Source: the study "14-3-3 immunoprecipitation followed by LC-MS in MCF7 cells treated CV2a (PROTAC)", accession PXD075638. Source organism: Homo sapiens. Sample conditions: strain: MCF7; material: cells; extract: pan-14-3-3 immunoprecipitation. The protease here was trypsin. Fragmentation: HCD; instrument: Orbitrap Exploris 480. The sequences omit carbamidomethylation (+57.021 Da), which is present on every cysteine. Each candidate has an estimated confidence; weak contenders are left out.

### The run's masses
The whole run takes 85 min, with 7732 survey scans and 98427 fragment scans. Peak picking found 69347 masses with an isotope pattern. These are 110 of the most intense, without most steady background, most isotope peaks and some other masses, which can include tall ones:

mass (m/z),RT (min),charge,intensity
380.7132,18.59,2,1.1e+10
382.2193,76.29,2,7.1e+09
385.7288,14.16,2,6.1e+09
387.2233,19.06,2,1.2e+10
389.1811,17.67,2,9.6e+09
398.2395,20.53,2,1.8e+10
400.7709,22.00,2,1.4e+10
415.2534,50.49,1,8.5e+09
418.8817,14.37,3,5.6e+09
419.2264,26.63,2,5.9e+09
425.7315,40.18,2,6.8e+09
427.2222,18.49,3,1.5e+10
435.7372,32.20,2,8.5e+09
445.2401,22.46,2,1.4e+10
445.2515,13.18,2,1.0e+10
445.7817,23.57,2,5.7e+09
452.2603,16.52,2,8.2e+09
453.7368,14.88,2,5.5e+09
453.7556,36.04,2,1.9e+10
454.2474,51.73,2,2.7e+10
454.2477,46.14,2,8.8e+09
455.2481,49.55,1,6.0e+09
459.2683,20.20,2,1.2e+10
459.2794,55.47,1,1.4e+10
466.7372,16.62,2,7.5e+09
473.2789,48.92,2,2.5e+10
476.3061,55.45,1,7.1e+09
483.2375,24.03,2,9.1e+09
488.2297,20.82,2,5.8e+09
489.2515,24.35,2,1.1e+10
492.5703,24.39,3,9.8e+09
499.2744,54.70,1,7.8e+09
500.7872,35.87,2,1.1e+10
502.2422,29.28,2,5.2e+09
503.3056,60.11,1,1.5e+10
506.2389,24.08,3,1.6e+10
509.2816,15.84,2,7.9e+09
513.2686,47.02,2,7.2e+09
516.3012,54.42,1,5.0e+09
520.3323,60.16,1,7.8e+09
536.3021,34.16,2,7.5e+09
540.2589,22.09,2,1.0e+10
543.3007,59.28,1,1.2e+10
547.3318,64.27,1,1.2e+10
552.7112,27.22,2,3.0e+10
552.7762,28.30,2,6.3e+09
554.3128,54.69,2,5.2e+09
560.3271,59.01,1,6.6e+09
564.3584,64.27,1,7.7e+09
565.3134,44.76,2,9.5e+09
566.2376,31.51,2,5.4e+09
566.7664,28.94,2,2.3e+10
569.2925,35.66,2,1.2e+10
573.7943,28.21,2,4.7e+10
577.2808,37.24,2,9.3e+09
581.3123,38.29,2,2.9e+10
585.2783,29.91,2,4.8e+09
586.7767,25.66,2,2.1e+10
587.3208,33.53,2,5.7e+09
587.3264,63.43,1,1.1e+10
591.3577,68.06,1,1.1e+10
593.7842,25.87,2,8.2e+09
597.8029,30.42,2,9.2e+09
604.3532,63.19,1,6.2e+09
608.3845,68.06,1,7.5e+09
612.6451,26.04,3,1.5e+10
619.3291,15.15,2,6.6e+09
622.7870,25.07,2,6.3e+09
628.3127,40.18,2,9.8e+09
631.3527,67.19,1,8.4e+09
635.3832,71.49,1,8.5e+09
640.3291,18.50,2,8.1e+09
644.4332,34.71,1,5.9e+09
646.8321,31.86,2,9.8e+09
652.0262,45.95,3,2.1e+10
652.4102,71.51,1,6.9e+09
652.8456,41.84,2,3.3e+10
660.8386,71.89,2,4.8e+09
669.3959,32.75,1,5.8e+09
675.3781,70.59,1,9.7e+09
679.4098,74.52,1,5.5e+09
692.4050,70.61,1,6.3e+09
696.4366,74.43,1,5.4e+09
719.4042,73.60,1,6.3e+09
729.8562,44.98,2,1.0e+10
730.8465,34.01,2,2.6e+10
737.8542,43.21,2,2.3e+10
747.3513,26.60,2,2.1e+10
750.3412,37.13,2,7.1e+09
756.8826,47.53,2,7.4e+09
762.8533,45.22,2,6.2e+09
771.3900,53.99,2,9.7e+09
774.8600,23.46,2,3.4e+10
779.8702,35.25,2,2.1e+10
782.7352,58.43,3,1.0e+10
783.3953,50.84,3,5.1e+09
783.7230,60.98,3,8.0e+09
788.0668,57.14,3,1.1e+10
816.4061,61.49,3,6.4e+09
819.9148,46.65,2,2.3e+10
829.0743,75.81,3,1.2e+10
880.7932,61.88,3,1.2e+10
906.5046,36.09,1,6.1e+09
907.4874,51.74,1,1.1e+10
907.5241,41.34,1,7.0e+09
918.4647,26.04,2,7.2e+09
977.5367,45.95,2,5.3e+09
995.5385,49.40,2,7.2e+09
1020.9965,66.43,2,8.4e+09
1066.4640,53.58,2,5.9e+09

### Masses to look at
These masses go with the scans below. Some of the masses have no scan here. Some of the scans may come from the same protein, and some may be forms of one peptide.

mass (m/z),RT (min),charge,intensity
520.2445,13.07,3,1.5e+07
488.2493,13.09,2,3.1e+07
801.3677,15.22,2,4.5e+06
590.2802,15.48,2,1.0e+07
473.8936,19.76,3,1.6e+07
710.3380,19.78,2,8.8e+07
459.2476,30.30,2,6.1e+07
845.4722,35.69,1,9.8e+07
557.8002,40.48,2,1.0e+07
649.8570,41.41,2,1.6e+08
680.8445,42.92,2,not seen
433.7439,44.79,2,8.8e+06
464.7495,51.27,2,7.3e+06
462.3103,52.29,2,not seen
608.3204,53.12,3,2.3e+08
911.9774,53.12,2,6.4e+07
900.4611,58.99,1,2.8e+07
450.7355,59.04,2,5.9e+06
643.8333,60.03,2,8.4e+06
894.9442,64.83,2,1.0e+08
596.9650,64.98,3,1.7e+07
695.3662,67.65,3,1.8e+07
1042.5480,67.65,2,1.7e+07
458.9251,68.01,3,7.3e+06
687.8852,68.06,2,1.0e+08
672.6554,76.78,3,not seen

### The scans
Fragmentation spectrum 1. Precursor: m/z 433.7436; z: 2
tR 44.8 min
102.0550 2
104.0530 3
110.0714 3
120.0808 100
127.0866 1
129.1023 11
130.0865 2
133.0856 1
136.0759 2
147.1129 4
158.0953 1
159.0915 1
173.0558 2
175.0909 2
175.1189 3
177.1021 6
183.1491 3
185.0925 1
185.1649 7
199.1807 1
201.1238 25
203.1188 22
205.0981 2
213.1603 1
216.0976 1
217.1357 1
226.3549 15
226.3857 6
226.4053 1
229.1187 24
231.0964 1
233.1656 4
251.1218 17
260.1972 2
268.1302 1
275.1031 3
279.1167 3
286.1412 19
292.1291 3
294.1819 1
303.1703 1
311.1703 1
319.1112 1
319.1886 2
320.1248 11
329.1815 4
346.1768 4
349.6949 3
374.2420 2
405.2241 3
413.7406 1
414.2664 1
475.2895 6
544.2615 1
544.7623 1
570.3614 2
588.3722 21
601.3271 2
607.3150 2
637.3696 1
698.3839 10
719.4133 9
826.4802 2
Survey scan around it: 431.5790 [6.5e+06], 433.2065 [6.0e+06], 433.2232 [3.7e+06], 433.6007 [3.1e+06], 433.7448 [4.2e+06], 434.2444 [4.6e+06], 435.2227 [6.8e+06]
Putative peptide: FMLTNLK
Match probability: 99%
Runners-up: none in contention
Fragment matches: 120.0808 [imm(F)]; 588.3722 [y5]; 251.1218 [a2]; 129.1023 [y1-H2O]; 719.4133 [y6]; 475.2895 [y4]; 147.1129 [y1]; 329.1815 [internal-LTN]; 279.1167 [b2]; 104.0530 [imm(M)]; 260.1972 [y2]; 374.2420 [y3]; 130.0865 [y1-NH3]; 570.3614 [y5-H2O]; 311.1703 [internal-LTN-H2O]; 216.0976 [internal-TN]

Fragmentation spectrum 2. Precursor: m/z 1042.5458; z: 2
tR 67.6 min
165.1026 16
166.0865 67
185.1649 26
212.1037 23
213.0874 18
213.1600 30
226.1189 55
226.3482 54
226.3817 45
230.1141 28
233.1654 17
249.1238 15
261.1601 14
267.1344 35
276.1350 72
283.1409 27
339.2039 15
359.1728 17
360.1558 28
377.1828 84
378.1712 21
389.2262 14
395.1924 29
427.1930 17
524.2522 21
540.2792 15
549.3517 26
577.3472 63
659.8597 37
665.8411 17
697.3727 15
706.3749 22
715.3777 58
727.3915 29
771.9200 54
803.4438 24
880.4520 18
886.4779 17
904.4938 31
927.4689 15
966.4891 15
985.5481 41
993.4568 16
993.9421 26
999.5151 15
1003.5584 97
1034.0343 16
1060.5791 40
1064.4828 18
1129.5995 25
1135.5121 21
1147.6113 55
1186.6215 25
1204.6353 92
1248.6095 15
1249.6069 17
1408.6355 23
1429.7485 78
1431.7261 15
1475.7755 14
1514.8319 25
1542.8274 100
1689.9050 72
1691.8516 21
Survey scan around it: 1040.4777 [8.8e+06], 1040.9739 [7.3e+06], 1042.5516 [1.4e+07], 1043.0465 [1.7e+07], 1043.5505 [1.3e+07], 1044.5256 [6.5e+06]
Putative peptide: VIVQHPETVGSGPQLFQTF
Match probability: 99%
Runners-up: none in contention
Fragment matches: 1542.8274 [b15]; 1003.5584 [b9]; 1204.6353 [b12]; 377.1828 [y3-H2O]; 1429.7485 [b14]; 276.1350 [internal-FQ]; 1689.9050 [b16]; 166.0865 [y1]; 577.3472 [b5]; 715.3777 [b14²⁺]; 1147.6113 [b11]; 226.1189 [internal-PQ]; 771.9200 [b15²⁺]; 985.5481 [b9-H2O]; 1060.5791 [b10]; 267.1344 [y2]; 904.4938 [b8]; 213.1600 [b2]; 395.1924 [y3]; 230.1141 [internal-QT]; 283.1409 [internal-GPQ]; 185.1649 [a2]; 549.3517 [a5]; 1129.5995 [b11-H2O]; 1514.8319 [a15]; 1186.6215 [b12-H2O]; 803.4438 [b7]; 212.1037 [internal-QT-H2O]; 706.3749 [b14-H2O²⁺]; 378.1712 [y3-NH3]; 524.2522 [y4-H2O]; 880.4520 [y7]; 233.1654 [internal-LF-CO]; 886.4779 [b8-H2O]; 1034.0343 [prec-NH3²⁺]; 339.2039 [internal-PQL]; 249.1238 [y2-H2O]; 927.4689 [y17-H2O²⁺]; 261.1601 [internal-LF]

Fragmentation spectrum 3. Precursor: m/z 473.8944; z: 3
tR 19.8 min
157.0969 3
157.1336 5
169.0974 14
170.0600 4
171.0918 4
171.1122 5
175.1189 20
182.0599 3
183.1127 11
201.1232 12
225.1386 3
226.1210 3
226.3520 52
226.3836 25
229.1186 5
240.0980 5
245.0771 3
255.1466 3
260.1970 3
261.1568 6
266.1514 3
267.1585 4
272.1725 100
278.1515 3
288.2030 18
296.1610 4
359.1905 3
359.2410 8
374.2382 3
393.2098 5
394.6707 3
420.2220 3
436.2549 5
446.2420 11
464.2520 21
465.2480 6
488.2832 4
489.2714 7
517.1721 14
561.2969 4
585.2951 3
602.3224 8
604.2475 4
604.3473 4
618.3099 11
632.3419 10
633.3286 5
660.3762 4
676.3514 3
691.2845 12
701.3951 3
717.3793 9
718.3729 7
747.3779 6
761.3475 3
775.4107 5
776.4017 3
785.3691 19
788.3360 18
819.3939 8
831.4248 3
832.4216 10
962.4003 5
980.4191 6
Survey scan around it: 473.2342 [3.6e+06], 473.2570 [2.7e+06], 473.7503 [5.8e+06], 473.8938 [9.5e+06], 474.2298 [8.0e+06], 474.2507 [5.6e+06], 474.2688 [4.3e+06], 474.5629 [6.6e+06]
Putative peptide: APPPTPAPSGCDPR
Match probability: 99%
Runners-up: none in contention
Fragment matches: 272.1725 [y2]; 464.2520 [b5]; 175.1189 [y1]; 788.3360 [y7]; 517.1721 [internal-PSGCD]; 169.0974 [b2]; 691.2845 [y6]; 446.2420 [b5-H2O]; 632.3419 [b7]; 436.2549 [a5]; 296.1610 [internal-PPT]; 604.2475 [y5]; 561.2969 [b6]; 604.3473 [a7]; 255.1466 [y2-NH3]; 278.1515 [internal-PPT-H2O]; 266.1514 [b3]; 394.6707 [y7²⁺]

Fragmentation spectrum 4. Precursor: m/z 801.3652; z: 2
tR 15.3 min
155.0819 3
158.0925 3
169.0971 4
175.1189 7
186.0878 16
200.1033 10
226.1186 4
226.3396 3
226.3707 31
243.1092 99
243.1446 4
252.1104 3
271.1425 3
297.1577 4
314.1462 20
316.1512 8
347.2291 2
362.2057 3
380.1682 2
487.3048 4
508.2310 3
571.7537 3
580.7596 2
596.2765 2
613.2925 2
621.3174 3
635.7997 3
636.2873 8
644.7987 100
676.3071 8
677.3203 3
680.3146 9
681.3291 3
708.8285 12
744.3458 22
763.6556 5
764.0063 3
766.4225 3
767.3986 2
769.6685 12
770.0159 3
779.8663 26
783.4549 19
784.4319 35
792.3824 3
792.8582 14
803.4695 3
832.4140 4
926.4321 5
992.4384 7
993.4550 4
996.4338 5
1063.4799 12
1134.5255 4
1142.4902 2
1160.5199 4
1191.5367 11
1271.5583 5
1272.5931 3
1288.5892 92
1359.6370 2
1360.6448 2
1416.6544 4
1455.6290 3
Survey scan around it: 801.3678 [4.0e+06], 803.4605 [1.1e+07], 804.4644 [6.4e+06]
Putative peptide: [Carbamyl]-AAGAPGAACRPGCSQK
Match probability: 85%
Runners-up: other 15%
Fragment matches: 644.7987 [y12²⁺]; 243.1092 [b3]; 1288.5892 [y12]; 744.3458 [y15²⁺]; 314.1462 [b4]; 186.0878 [b2]; 792.8582 [prec-NH3²⁺]; 708.8285 [y14²⁺]; 1063.4799 [y9]; 1191.5367 [y11]; 200.1033 [internal-AGA]; 680.3146 [y13²⁺]; 636.2873 [y12-NH3²⁺]; 676.3071 [y6]; 992.4384 [y8]; 1271.5583 [y12-NH3]; 926.4321 [b10]; 226.1186 [internal-GAP]; 832.4140 [y7]; 169.0971 [internal-AP]; 1416.6544 [y14]; 1134.5255 [y10]; 297.1577 [internal-AGAP]; 635.7997 [y12-H2O²⁺]; 158.0925 [a2]; 362.2057 [y3]; 1455.6290 [b15]; 155.0819 [internal-PG]; 1360.6448 [y13+i]; 1359.6370 [y13]; 596.2765 [y11²⁺]; 613.2925 [internal-PGAACR]

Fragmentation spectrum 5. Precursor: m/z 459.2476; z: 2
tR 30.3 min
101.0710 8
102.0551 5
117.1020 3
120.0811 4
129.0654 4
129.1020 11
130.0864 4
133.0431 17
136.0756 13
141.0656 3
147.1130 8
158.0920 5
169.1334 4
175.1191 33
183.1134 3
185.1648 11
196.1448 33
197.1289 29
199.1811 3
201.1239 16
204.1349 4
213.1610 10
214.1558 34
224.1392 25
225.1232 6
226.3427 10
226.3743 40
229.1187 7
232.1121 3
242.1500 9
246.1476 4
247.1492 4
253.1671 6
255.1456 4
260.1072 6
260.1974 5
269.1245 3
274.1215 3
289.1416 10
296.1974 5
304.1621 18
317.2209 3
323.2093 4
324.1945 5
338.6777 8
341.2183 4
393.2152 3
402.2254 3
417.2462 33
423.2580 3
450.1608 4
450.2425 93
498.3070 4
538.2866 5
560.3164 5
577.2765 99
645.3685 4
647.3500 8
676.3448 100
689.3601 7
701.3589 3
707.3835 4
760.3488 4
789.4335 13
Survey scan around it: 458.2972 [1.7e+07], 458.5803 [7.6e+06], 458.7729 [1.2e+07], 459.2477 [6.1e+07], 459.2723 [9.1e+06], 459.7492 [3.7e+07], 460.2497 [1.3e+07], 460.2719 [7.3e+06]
Putative peptide: QLVCLER
Match probability: 99%
Runners-up: none in contention
Fragment matches: 676.3448 [y5]; 577.2765 [y4]; 450.2425 [prec-H2O²⁺]; 214.1558 [a2]; 417.2462 [y3]; 175.1191 [y1]; 224.1392 [b2-H2O]; 304.1621 [y2]; 133.0431 [imm(C(cam))]; 789.4335 [y6]; 185.1648 [internal-LV-CO]; 213.1610 [internal-LV]; 289.1416 [y4²⁺]; 242.1500 [b2]; 101.0710 [a1]; 338.6777 [y5²⁺]; 225.1232 [b2-NH3]; 260.1072 [internal-VC]; 102.0551 [imm(E)]; 158.0920 [y1-NH3]; 324.1945 [b3-NH3]; 323.2093 [b3-H2O]; 341.2183 [b3]; 232.1121 [internal-VC-CO]; 274.1215 [internal-CL]

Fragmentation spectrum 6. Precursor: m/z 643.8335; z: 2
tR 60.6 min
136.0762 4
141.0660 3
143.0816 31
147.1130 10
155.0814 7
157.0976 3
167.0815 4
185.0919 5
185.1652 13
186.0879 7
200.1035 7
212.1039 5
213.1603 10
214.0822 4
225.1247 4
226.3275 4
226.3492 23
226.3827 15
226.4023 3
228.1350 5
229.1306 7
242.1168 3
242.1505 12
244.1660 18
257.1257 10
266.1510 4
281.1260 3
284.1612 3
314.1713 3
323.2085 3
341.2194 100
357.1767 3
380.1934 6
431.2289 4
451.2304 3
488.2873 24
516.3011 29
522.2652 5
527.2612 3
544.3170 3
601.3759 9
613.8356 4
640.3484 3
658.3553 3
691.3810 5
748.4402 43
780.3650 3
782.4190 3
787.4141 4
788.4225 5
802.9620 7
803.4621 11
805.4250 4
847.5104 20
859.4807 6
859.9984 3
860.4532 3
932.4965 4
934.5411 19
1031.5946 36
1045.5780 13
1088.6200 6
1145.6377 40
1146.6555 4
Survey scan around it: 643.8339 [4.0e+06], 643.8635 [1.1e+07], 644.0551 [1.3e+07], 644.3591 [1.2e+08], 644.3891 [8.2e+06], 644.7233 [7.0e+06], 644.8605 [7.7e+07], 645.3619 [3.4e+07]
Putative peptide: no reliable match

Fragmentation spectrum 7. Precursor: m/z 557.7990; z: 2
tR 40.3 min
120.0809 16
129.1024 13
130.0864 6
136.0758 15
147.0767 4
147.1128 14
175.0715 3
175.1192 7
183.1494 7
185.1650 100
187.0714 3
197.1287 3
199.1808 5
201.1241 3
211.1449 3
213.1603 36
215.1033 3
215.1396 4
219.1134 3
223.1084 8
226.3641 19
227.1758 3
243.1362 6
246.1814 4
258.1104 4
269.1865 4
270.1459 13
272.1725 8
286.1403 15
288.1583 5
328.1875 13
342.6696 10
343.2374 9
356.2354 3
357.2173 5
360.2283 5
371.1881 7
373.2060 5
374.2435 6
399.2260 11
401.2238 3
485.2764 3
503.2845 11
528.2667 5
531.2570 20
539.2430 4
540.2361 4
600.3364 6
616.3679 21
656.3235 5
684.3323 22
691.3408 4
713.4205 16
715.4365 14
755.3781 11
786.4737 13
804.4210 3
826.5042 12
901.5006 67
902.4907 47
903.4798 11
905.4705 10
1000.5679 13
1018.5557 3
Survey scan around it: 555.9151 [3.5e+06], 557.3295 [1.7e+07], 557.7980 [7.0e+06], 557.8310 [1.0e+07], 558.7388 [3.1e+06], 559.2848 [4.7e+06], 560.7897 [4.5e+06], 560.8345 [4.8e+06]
Putative peptide: LVFAPADEPR
Match probability: 98%
Runners-up: none in contention
Fragment matches: 185.1650 [a2]; 213.1603 [b2]; 684.3323 [y6]; 120.0809 [imm(F)]; 342.6696 [y6²⁺]; 272.1725 [y2]; 175.1192 [y1]; 360.2283 [b3]
Likely also present: IVDAVIEQVK (2+), giving 147.1128 [y1]; 246.1814 [y2]; 328.1875 [b3]; 374.2435 [y3]; 399.2260 [b4]; 503.2845 [y4]; 616.3679 [y5]; 715.4365 [y6]; 786.4737 [y7]; 901.5006 [y8]; 1000.5679 [y9]

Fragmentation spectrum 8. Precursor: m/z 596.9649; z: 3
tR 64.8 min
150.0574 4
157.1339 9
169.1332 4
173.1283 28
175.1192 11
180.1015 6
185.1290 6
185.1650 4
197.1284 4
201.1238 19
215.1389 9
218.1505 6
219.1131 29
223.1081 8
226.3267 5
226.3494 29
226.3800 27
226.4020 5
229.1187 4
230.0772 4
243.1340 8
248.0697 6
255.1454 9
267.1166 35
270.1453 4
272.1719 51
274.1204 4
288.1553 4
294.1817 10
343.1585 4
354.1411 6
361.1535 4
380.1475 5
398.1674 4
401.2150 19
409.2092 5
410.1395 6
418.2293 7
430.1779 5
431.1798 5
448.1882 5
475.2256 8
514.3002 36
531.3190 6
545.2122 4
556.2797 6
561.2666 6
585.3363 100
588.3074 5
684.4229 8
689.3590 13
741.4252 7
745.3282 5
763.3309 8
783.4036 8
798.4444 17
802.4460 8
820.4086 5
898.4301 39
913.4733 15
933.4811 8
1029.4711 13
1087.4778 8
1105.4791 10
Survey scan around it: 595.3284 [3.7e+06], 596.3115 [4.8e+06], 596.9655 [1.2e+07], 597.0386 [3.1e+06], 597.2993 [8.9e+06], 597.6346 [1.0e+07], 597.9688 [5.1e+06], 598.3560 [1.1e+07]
Putative peptide: SLSCLSDLDGGVALEPR
Match probability: 99%
Runners-up: none in contention
Fragment matches: 585.3363 [y5]; 272.1719 [y2]; 514.3002 [y4]; 173.1283 [a2]; 201.1238 [b2]; 401.2150 [y3]; 798.4444 [y8]; 913.4733 [y9]; 175.1192 [y1]; 1105.4791 [b11]; 215.1389 [internal-LE-CO]; 255.1454 [y2-NH3]; 157.1339 [internal-AL-CO]; 1087.4778 [b11-H2O]; 243.1340 [internal-LE]; 763.3309 [b7]; 741.4252 [y7]; 185.1290 [internal-AL]; 248.0697 [internal-SC]; 561.2666 [b5]; 431.1798 [internal-SDLD]; 430.1779 [b4-H2O]; 448.1882 [b4]; 274.1204 [internal-CL]; 230.0772 [internal-DGG]; 270.1453 [b3-H2O]; 361.1535 [internal-LSC]; 229.1187 [internal-DL]; 288.1553 [b3]

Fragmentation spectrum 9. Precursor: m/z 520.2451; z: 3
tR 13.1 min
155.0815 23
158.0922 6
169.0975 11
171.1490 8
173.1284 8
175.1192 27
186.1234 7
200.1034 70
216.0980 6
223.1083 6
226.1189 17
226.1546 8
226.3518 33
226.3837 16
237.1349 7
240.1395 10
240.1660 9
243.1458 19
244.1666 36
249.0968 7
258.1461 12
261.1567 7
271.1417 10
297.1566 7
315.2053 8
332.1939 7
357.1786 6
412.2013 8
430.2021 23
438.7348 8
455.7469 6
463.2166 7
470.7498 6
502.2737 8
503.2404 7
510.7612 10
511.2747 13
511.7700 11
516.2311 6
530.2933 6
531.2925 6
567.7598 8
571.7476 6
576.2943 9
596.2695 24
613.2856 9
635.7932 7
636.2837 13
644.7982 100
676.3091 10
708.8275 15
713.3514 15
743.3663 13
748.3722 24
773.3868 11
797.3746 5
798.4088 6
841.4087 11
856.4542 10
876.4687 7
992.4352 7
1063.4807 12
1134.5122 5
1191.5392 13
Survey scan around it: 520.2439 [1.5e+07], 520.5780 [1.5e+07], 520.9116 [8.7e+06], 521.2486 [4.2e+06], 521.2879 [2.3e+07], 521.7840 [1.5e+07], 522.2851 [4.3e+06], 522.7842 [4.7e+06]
Against scan 4, the neutral mass is about 43.00 Da lighter. Shared peaks include scan 4's y6, y8, y9, y10, y11, y11²⁺, y12²⁺ and y14²⁺. Moved by the same mass: scan 4's b3 to 200.1034, b4 to 271.1417.
Putative peptide: AAGAPGAACRPGCSQK
Match probability: 99%
Runners-up: none in contention
Fragment matches: 644.7982 [y12²⁺]; 200.1034 [b3]; 596.2695 [y11²⁺]; 243.1458 [a4]; 226.1189 [internal-GAP]; 708.8275 [y14²⁺]; 636.2837 [y12-NH3²⁺]; 1191.5392 [y11]; 1063.4807 [y9]; 258.1461 [y2-NH3]; 676.3091 [y6]; 271.1417 [b4]; 613.2856 [internal-PGAACR]; 567.7598 [y10²⁺]; 297.1566 [internal-AGAP]; 635.7932 [y12-H2O²⁺]; 992.4352 [y8]; 1134.5122 [y10]

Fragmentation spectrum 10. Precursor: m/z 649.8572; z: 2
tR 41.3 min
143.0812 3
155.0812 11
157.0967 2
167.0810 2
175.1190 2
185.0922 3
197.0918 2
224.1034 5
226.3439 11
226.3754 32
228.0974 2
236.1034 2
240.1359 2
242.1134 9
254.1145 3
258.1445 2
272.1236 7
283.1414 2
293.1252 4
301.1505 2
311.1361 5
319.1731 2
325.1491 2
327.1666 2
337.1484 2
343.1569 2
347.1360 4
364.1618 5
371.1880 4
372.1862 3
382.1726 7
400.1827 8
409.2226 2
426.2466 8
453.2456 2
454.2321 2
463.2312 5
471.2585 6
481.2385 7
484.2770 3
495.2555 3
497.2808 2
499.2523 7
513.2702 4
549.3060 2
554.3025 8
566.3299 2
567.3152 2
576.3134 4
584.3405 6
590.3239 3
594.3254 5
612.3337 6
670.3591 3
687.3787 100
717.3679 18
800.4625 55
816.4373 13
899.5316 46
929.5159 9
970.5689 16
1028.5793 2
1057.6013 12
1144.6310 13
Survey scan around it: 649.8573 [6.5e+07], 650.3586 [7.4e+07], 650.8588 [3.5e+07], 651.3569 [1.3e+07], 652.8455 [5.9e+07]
Putative peptide: GPSSAVLPSALGSR
Match probability: 99%
Runners-up: none in contention
Fragment matches: 687.3787 [y7]; 800.4625 [y8]; 899.5316 [y9]; 970.5689 [y10]; 1144.6310 [y12]; 1057.6013 [y11]; 155.0812 [b2]; 242.1134 [b3]; 400.1827 [b5]; 382.1726 [b5-H2O]; 481.2385 [b6-H2O]; 499.2523 [b6]; 612.3337 [b7]; 471.2585 [a6]; 584.3405 [a7]; 594.3254 [b7-H2O]; 311.1361 [b4-H2O]; 224.1034 [b3-H2O]; 513.2702 [internal-PSALGS]; 372.1862 [a5]; 590.3239 [y6]; 185.0922 [internal-PS]; 258.1445 [internal-SAV]; 157.0967 [internal-PS-CO]; 167.0810 [internal-PS-H2O]; 319.1731 [y3]; 175.1190 [y1]; 240.1359 [internal-SAV-H2O]
Likely also present: AAEVLVYGAPPGR (2+), giving 143.0812 [b2]; 272.1236 [b3]; 426.2466 [y4]; 484.2770 [b5]; 497.2808 [y5]; 554.3025 [y6]; 717.3679 [y7]; 816.4373 [y8]; 929.5159 [y9]

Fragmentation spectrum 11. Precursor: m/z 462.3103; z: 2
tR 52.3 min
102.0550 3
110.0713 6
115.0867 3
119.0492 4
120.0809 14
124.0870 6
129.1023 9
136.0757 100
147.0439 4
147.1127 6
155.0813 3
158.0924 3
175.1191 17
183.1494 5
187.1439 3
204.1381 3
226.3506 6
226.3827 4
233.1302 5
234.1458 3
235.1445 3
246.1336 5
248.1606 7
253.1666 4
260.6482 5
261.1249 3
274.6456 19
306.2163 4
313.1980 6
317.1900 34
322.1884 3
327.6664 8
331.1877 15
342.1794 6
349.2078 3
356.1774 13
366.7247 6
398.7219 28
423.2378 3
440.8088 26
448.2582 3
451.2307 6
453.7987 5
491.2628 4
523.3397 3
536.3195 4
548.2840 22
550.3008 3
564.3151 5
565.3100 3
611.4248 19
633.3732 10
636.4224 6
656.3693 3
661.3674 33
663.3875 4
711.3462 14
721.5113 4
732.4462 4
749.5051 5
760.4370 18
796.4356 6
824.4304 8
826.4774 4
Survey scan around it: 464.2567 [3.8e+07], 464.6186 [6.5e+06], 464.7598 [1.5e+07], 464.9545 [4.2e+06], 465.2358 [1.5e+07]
Putative peptide: unassigned

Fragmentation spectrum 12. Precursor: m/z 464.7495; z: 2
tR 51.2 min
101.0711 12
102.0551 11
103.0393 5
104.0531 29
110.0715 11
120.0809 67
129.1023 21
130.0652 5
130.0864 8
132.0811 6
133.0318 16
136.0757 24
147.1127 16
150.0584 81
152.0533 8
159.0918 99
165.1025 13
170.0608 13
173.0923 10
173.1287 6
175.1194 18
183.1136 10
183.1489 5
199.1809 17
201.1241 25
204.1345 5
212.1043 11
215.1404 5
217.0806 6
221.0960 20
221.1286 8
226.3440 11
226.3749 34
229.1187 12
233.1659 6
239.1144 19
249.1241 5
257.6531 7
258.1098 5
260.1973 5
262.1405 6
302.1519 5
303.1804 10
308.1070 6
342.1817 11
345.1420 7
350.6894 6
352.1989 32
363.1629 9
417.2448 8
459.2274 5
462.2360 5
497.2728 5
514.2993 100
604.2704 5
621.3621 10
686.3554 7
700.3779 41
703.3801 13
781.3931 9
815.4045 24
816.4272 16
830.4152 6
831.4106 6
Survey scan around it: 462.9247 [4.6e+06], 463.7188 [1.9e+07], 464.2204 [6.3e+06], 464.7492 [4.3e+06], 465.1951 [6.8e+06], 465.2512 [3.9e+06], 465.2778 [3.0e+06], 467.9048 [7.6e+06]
Putative peptide: LDWPIER
Match probability: 99%
Runners-up: none in contention
Fragment matches: 514.2993 [y4]; 159.0918 [imm(W)]; 700.3779 [y5]; 201.1241 [a2]; 815.4045 [y6]; 175.1194 [y1]; 229.1187 [b2]; 342.1817 [y5-NH3²⁺]; 102.0551 [imm(E)]; 417.2448 [y3]; 257.6531 [y4²⁺]; 350.6894 [y5²⁺]; 497.2728 [y4-NH3]

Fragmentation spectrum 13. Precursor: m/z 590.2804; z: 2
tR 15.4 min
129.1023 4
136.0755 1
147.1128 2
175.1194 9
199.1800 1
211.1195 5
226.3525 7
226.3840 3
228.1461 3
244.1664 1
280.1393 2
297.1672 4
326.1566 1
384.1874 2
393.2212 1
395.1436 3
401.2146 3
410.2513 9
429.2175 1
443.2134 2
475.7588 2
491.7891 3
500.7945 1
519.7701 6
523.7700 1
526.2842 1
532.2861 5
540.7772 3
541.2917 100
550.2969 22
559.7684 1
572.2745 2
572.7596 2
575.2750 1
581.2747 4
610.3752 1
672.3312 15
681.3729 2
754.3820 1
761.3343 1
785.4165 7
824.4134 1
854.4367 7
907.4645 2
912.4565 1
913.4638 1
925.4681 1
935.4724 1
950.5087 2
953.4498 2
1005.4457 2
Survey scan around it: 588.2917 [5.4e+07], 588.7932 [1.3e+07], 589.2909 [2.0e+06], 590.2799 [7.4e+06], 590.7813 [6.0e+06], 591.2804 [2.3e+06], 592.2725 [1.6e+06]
Putative peptide: ARS[Phospho]LPSSPER
Match probability: 99%
Runners-up: none in contention
Fragment matches: 541.2917 [prec-H3PO4²⁺]; 672.3312 [y6]; 410.2513 [b4-H3PO4]; 175.1194 [y1]; 785.4165 [y7]; 854.4367 [y8-H3PO4]; 211.1195 [b2-NH3]; 581.2747 [prec-H2O²⁺]; 297.1672 [b3-H3PO4]; 228.1461 [b2]; 395.1436 [b3]; 401.2146 [y3]; 907.4645 [b9-H3PO4]; 384.1874 [y3-NH3]; 1005.4457 [b9]; 681.3729 [b7-H3PO4]; 575.2750 [y5]; 761.3343 [b7-H2O]

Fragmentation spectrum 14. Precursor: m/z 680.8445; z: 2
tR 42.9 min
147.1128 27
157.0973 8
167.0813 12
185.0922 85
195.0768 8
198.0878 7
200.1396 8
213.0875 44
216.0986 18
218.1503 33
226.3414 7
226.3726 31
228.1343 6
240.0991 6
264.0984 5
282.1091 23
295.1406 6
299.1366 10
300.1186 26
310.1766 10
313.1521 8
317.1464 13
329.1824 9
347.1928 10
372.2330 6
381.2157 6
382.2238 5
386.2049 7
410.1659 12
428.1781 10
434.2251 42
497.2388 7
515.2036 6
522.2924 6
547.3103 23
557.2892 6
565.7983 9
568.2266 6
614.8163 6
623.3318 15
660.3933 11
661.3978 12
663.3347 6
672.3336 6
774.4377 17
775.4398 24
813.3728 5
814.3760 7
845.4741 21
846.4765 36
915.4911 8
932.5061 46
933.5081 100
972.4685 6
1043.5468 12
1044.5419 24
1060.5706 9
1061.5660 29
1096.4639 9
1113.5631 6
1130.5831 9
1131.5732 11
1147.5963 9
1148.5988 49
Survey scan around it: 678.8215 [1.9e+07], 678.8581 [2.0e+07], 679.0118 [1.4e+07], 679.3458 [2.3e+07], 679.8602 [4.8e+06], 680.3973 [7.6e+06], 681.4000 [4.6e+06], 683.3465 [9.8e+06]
Putative peptide: no peptide assigned

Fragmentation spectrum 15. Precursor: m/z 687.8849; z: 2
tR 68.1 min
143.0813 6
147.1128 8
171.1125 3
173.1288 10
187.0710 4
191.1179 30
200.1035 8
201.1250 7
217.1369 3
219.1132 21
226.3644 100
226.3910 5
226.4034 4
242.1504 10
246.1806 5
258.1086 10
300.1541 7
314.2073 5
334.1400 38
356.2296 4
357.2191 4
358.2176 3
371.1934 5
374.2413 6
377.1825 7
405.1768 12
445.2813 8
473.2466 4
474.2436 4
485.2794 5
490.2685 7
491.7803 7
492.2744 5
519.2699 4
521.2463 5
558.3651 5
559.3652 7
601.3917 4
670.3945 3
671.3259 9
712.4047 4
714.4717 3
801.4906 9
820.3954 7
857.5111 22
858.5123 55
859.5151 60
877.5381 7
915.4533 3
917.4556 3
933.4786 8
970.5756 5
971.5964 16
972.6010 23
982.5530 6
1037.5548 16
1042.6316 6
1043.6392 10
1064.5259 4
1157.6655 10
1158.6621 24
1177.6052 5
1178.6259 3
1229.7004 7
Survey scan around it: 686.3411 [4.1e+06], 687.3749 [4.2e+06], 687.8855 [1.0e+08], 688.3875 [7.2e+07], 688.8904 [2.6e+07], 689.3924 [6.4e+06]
Putative peptide: FADALGLELAQVK
Match probability: 99%
Runners-up: none in contention
Fragment matches: 334.1400 [b3]; 191.1179 [a2]; 857.5111 [y8]; 219.1132 [b2]; 405.1768 [b4]; 258.1086 [internal-ADA]; 242.1504 [internal-ALG]; 445.2813 [y4]; 147.1128 [y1]; 300.1541 [internal-DAL]; 377.1825 [a4]; 374.2413 [y3]; 246.1806 [y2]; 558.3651 [y5]; 371.1934 [internal-ADAL]; 357.2191 [y3-NH3]; 356.2296 [y3-H2O]

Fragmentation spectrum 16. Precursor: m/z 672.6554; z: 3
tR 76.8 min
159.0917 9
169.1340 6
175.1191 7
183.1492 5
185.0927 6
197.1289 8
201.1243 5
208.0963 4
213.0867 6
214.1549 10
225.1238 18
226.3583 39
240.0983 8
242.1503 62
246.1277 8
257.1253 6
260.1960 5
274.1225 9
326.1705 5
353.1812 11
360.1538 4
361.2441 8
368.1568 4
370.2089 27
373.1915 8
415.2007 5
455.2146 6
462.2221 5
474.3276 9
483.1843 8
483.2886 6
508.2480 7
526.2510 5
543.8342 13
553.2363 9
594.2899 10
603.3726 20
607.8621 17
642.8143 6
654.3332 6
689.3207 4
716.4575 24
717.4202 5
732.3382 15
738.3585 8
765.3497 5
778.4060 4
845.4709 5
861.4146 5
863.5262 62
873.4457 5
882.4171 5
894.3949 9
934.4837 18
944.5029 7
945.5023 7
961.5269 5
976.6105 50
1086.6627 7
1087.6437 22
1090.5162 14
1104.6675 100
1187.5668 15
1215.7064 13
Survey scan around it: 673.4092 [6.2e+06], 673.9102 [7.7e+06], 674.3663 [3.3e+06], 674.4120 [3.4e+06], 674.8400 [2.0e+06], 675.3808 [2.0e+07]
Putative peptide: CLVPDFPPPVEAADFGER
Match probability: 90%
Runners-up: none in contention
Fragment matches: 732.3382 [b6]; 1187.5668 [y11]; 1090.5162 [y10]; 594.2899 [y11²⁺]; 274.1225 [b2]; 894.3949 [y8]; 373.1915 [b3]; 246.1277 [a2]; 508.2480 [y4]; 175.1191 [y1]; 642.8143 [y12²⁺]; 765.3497 [y7]

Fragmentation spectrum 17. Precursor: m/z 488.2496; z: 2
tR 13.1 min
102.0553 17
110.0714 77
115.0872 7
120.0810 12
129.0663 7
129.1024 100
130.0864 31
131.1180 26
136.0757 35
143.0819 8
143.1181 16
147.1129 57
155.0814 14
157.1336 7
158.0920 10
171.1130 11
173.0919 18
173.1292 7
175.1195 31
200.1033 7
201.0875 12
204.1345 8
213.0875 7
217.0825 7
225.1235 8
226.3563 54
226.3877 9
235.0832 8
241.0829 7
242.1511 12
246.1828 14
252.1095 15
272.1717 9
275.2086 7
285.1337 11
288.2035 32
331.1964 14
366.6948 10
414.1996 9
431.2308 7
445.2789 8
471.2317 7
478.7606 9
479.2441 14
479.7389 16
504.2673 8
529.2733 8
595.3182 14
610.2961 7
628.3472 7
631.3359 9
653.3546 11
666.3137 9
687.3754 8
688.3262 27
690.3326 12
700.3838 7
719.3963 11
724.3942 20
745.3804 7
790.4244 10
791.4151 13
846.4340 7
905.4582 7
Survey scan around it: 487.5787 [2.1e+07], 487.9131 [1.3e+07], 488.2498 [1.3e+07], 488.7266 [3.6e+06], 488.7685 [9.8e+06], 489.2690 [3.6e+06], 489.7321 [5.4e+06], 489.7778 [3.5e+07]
Putative peptide: NHALHMPR
Match probability: 98%
Runners-up: none in contention
Fragment matches: 110.0714 [imm(H)]; 175.1195 [y1]; 724.3942 [y6]; 479.7389 [prec-NH3²⁺]; 252.1095 [b2]; 479.2441 [prec-H2O²⁺]; 653.3546 [y5]; 158.0920 [y1-NH3]; 272.1717 [y2]; 235.0832 [b2-NH3]; 431.2308 [y7²⁺]

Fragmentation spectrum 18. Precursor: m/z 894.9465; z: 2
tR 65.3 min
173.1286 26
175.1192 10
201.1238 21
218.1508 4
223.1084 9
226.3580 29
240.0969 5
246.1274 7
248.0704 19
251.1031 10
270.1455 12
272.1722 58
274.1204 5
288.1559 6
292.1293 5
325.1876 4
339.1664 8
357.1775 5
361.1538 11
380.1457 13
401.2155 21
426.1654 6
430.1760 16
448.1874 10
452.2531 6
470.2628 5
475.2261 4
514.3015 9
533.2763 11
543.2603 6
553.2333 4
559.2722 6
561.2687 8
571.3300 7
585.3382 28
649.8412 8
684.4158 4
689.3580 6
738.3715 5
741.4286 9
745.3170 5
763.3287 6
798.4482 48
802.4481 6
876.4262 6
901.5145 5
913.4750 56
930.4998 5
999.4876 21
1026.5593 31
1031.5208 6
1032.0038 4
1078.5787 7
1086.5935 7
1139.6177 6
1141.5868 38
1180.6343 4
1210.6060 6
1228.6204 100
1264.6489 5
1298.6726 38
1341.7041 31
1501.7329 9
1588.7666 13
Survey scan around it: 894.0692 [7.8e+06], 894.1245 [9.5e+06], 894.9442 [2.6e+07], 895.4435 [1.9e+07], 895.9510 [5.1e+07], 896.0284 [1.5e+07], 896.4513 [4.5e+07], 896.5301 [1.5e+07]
Same neutral mass as scan 8, at another charge. Recurring here: scan 8's y1, y2, y3, y4, y5, y7, y8 and y9.
Putative peptide: SLSCLSDLDGGVALEPR
Match probability: 99%
Runners-up: none in contention
Fragment matches: 1228.6204 [y12]; 272.1722 [y2]; 913.4750 [y9]; 798.4482 [y8]; 1141.5868 [y11]; 1026.5593 [y10]; 1341.7041 [y13]; 585.3382 [y5]; 173.1286 [a2]; 401.2155 [y3]; 201.1238 [b2]; 248.0704 [internal-SC]; 430.1760 [b4-H2O]; 1588.7666 [y15]; 270.1455 [b3-H2O]; 533.2763 [a5]; 361.1538 [internal-LSC]; 448.1874 [b4]; 175.1192 [y1]; 514.3015 [y4]; 1501.7329 [y14]; 741.4286 [y7]; 561.2687 [b5]; 246.1274 [internal-CL-CO]; 543.2603 [b5-H2O]; 288.1559 [b3]; 763.3287 [b7]; 1210.6060 [y12-H2O]; 274.1204 [internal-CL]; 745.3170 [b7-H2O]

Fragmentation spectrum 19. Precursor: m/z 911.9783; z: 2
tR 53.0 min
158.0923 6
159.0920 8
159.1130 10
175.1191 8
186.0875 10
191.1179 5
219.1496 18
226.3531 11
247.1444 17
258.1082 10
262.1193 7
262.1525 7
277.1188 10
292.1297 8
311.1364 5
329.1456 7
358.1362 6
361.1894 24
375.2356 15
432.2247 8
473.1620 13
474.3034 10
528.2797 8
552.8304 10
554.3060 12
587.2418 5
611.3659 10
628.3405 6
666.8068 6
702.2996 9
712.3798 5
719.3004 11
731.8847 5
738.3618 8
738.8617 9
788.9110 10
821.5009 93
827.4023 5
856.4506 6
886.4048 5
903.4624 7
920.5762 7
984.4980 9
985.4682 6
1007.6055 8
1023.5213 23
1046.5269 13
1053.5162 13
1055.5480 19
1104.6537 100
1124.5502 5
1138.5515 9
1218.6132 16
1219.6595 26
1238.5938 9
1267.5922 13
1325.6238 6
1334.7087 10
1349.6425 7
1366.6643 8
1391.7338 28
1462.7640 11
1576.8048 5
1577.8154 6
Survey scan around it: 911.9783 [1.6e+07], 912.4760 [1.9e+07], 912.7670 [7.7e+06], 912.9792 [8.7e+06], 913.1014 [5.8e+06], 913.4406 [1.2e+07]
Putative peptide: VFNAGDDPSVPLHVLSR
Match probability: 99%
Runners-up: none in contention
Fragment matches: 1104.6537 [y10]; 821.5009 [y7]; 1391.7338 [y13]; 361.1894 [b3]; 219.1496 [a2]; 247.1444 [b2]; 375.2356 [y3]; 719.3004 [b7]; 1462.7640 [y14]; 611.3659 [y5]; 788.9110 [y15²⁺]; 186.0875 [internal-NA]; 474.3034 [y4]; 552.8304 [y10²⁺]; 1334.7087 [y12]; 432.2247 [b4]; 175.1191 [y1]; 1007.6055 [y9]; 903.4624 [prec-NH3²⁺]; 920.5762 [y8]; 262.1525 [y2]; 262.1193 [internal-FN]; 1349.6425 [b13]; 158.0923 [y1-NH3]; 1577.8154 [y15+i]; 666.8068 [b13-NH3²⁺]; 358.1362 [internal-NAGD]; 1576.8048 [y15]; 731.8847 [y14²⁺]; 587.2418 [b6-NH3]

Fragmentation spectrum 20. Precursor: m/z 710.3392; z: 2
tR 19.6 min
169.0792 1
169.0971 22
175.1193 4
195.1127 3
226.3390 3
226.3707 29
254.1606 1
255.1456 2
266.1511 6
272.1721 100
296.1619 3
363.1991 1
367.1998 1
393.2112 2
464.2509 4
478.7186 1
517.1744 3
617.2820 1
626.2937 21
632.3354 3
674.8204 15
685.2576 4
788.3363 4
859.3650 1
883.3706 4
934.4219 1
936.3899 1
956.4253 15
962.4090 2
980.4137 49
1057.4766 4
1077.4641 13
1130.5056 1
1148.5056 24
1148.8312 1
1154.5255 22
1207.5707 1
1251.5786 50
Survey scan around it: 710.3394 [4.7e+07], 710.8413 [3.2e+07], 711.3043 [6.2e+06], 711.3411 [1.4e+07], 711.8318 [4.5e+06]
Same neutral mass as scan 3, at another charge and at about the same time. Recurring here: that scan's b2, b3, b5, b7, y1, y2 and y7.
Putative peptide: APPPTPAPSGCDPR
Match probability: 99%
Runners-up: none in contention
Fragment matches: 272.1721 [y2]; 1251.5786 [y12]; 1148.5056 [b12]; 1154.5255 [y11]; 169.0971 [b2]; 626.2937 [y12²⁺]; 956.4253 [y9]; 674.8204 [y13²⁺]; 266.1511 [b3]; 175.1193 [y1]; 788.3363 [y7]; 464.2509 [b5]; 1057.4766 [y10]; 296.1619 [internal-PPT]; 632.3354 [b7]; 517.1744 [internal-PSGCD]; 195.1127 [internal-PP]; 255.1456 [y2-NH3]; 393.2112 [internal-PPPT]; 478.7186 [y9²⁺]; 617.2820 [y12-H2O²⁺]; 254.1606 [y2-H2O]; 363.1991 [b4]; 367.1998 [internal-PTPA]

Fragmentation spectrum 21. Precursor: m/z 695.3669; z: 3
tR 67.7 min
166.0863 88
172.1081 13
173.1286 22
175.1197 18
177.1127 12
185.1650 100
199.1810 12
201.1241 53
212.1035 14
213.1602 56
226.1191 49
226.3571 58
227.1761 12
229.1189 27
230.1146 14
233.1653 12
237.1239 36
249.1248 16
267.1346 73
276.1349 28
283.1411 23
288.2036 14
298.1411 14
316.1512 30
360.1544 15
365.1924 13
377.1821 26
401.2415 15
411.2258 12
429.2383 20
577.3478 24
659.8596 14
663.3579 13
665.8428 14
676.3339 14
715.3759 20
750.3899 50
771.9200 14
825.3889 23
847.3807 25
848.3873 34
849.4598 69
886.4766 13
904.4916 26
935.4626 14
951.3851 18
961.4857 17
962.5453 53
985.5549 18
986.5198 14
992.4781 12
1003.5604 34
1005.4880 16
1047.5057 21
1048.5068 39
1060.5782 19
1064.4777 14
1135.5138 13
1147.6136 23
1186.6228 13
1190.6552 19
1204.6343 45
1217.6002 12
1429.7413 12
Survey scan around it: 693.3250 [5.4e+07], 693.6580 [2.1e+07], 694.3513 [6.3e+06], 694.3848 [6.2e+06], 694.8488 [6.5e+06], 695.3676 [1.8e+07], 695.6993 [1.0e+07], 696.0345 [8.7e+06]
The same neutral mass as scan 2, in a different charge state and at about the same time. The peaks in common include scan 2's b10, b11, b12, b14, b14²⁺, b15²⁺, y1 and y2.
Putative peptide: VIVQHPETVGSGPQLFQTF
Match probability: 99%
Runners-up: none in contention
Fragment matches: 185.1650 [a2]; 166.0863 [y1]; 267.1346 [y2]; 213.1602 [b2]; 1204.6343 [b12]; 1003.5604 [b9]; 904.4916 [b8]; 377.1821 [y3-H2O]; 577.3478 [b5]; 1147.6136 [b11]; 283.1411 [internal-GPQ]; 715.3759 [b14²⁺]; 1060.5782 [b10]; 985.5549 [b9-H2O]; 249.1248 [y2-H2O]; 771.9200 [b15²⁺]; 886.4766 [b8-H2O]; 1186.6228 [b12-H2O]; 365.1924 [internal-VQH]; 1429.7413 [b14]

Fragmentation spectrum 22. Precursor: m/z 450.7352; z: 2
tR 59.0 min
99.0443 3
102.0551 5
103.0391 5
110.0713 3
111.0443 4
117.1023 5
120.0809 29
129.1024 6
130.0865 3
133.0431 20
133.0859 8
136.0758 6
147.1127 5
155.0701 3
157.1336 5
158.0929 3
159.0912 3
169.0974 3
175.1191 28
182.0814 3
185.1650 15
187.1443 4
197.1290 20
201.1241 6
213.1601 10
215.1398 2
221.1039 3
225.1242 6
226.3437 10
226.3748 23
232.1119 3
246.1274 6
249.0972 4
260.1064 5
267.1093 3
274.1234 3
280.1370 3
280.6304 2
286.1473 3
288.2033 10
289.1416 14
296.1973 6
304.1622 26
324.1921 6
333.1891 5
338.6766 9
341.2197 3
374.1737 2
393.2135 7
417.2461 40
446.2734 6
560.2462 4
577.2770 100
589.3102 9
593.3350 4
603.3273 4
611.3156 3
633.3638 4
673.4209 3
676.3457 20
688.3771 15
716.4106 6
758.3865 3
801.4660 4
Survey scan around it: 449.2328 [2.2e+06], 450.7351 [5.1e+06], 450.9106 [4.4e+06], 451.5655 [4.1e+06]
Relative to scan 5, this peptide measures about 17.02 Da lighter. The peaks in common include that scan's y1, y2, y3, y4, y4²⁺, y5 and y5²⁺. Moved by the same mass: that scan's b2 to 225.1242, b3 to 324.1921.
Putative peptide: [Gln->pyro-Glu]-QLVCLER
Match probability: 99%
Runners-up: none in contention
Fragment matches: 577.2770 [y4]; 417.2461 [y3]; 175.1191 [y1]; 304.1622 [y2]; 133.0431 [imm(C(cam))]; 676.3457 [y5]; 197.1290 [a2]; 185.1650 [internal-LV-CO]; 289.1416 [y4²⁺]; 213.1601 [internal-LV]; 338.6766 [y5²⁺]; 246.1274 [internal-CL-CO]; 324.1921 [b3]; 225.1242 [b2]; 296.1973 [a3]; 102.0551 [imm(E)]; 260.1064 [internal-VC]; 560.2462 [y4-NH3]; 280.1370 [y4-H2O²⁺]; 274.1234 [internal-CL]; 158.0929 [y1-NH3]; 232.1119 [internal-VC-CO]; 280.6304 [y4-NH3²⁺]

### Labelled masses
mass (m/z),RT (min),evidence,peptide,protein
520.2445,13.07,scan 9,AAGAPGAACRPGCSQK,PPP1R3D
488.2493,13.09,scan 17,NHALHMPR,PPP1R3D
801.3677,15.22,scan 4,[Carbamyl]-AAGAPGAACRPGCSQK,PPP1R3D
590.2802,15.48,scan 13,ARS[Phospho]LPSSPER,PPP1R3D
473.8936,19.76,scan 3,APPPTPAPSGCDPR,PPP1R3D
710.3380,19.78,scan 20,APPPTPAPSGCDPR,PPP1R3D
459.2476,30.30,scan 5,QLVCLER,PPP1R3D
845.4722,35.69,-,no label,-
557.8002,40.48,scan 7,LVFAPADEPR,SAPCD2
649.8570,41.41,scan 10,GPSSAVLPSALGSR,PPP1R3D
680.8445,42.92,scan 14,no label,-
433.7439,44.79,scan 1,FMLTNLK,BECN1
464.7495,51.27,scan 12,LDWPIER,SHKBP1
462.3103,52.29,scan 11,no label,-
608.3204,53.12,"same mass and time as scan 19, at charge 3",VFNAGDDPSVPLHVLSR,PPP1R3D
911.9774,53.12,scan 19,VFNAGDDPSVPLHVLSR,PPP1R3D
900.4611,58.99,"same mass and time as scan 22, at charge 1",[Gln->pyro-Glu]-QLVCLER,PPP1R3D
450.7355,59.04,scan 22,[Gln->pyro-Glu]-QLVCLER,PPP1R3D
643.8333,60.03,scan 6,no label,-
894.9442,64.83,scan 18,SLSCLSDLDGGVALEPR,PPP1R3D
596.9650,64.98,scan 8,SLSCLSDLDGGVALEPR,PPP1R3D
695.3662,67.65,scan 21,VIVQHPETVGSGPQLFQTF,SHKBP1 (or a close relative)
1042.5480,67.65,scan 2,VIVQHPETVGSGPQLFQTF,SHKBP1 (or a close relative)
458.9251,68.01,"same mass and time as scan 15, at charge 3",FADALGLELAQVK,PPP1R3D
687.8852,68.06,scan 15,FADALGLELAQVK,PPP1R3D
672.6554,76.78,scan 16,CLVPDFPPPVEAADFGER,PPP1R3D

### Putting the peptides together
- Scans 2, 12 and 21: 2 peptides of SH3KBP1-binding protein 1 (SHKBP1, Q8TBC3). These scans cover residues 234-240 and 408-426 of its 707 residues. 1 of the peptides could also come from a close relative.
- Scans 3, 4, 5, 8, 9, 10, 13, 15, 16, 17, 18, 19, 20 and 22: 10 peptides of Protein phosphatase 1 regulatory subunit 3D (PPP1R3D, O95685). These scans cover residues 4-17, 23-39, 50-63, 72-81, 85-100, 105-134, 154-171, 175-181 and 281-288 of its 299 residues.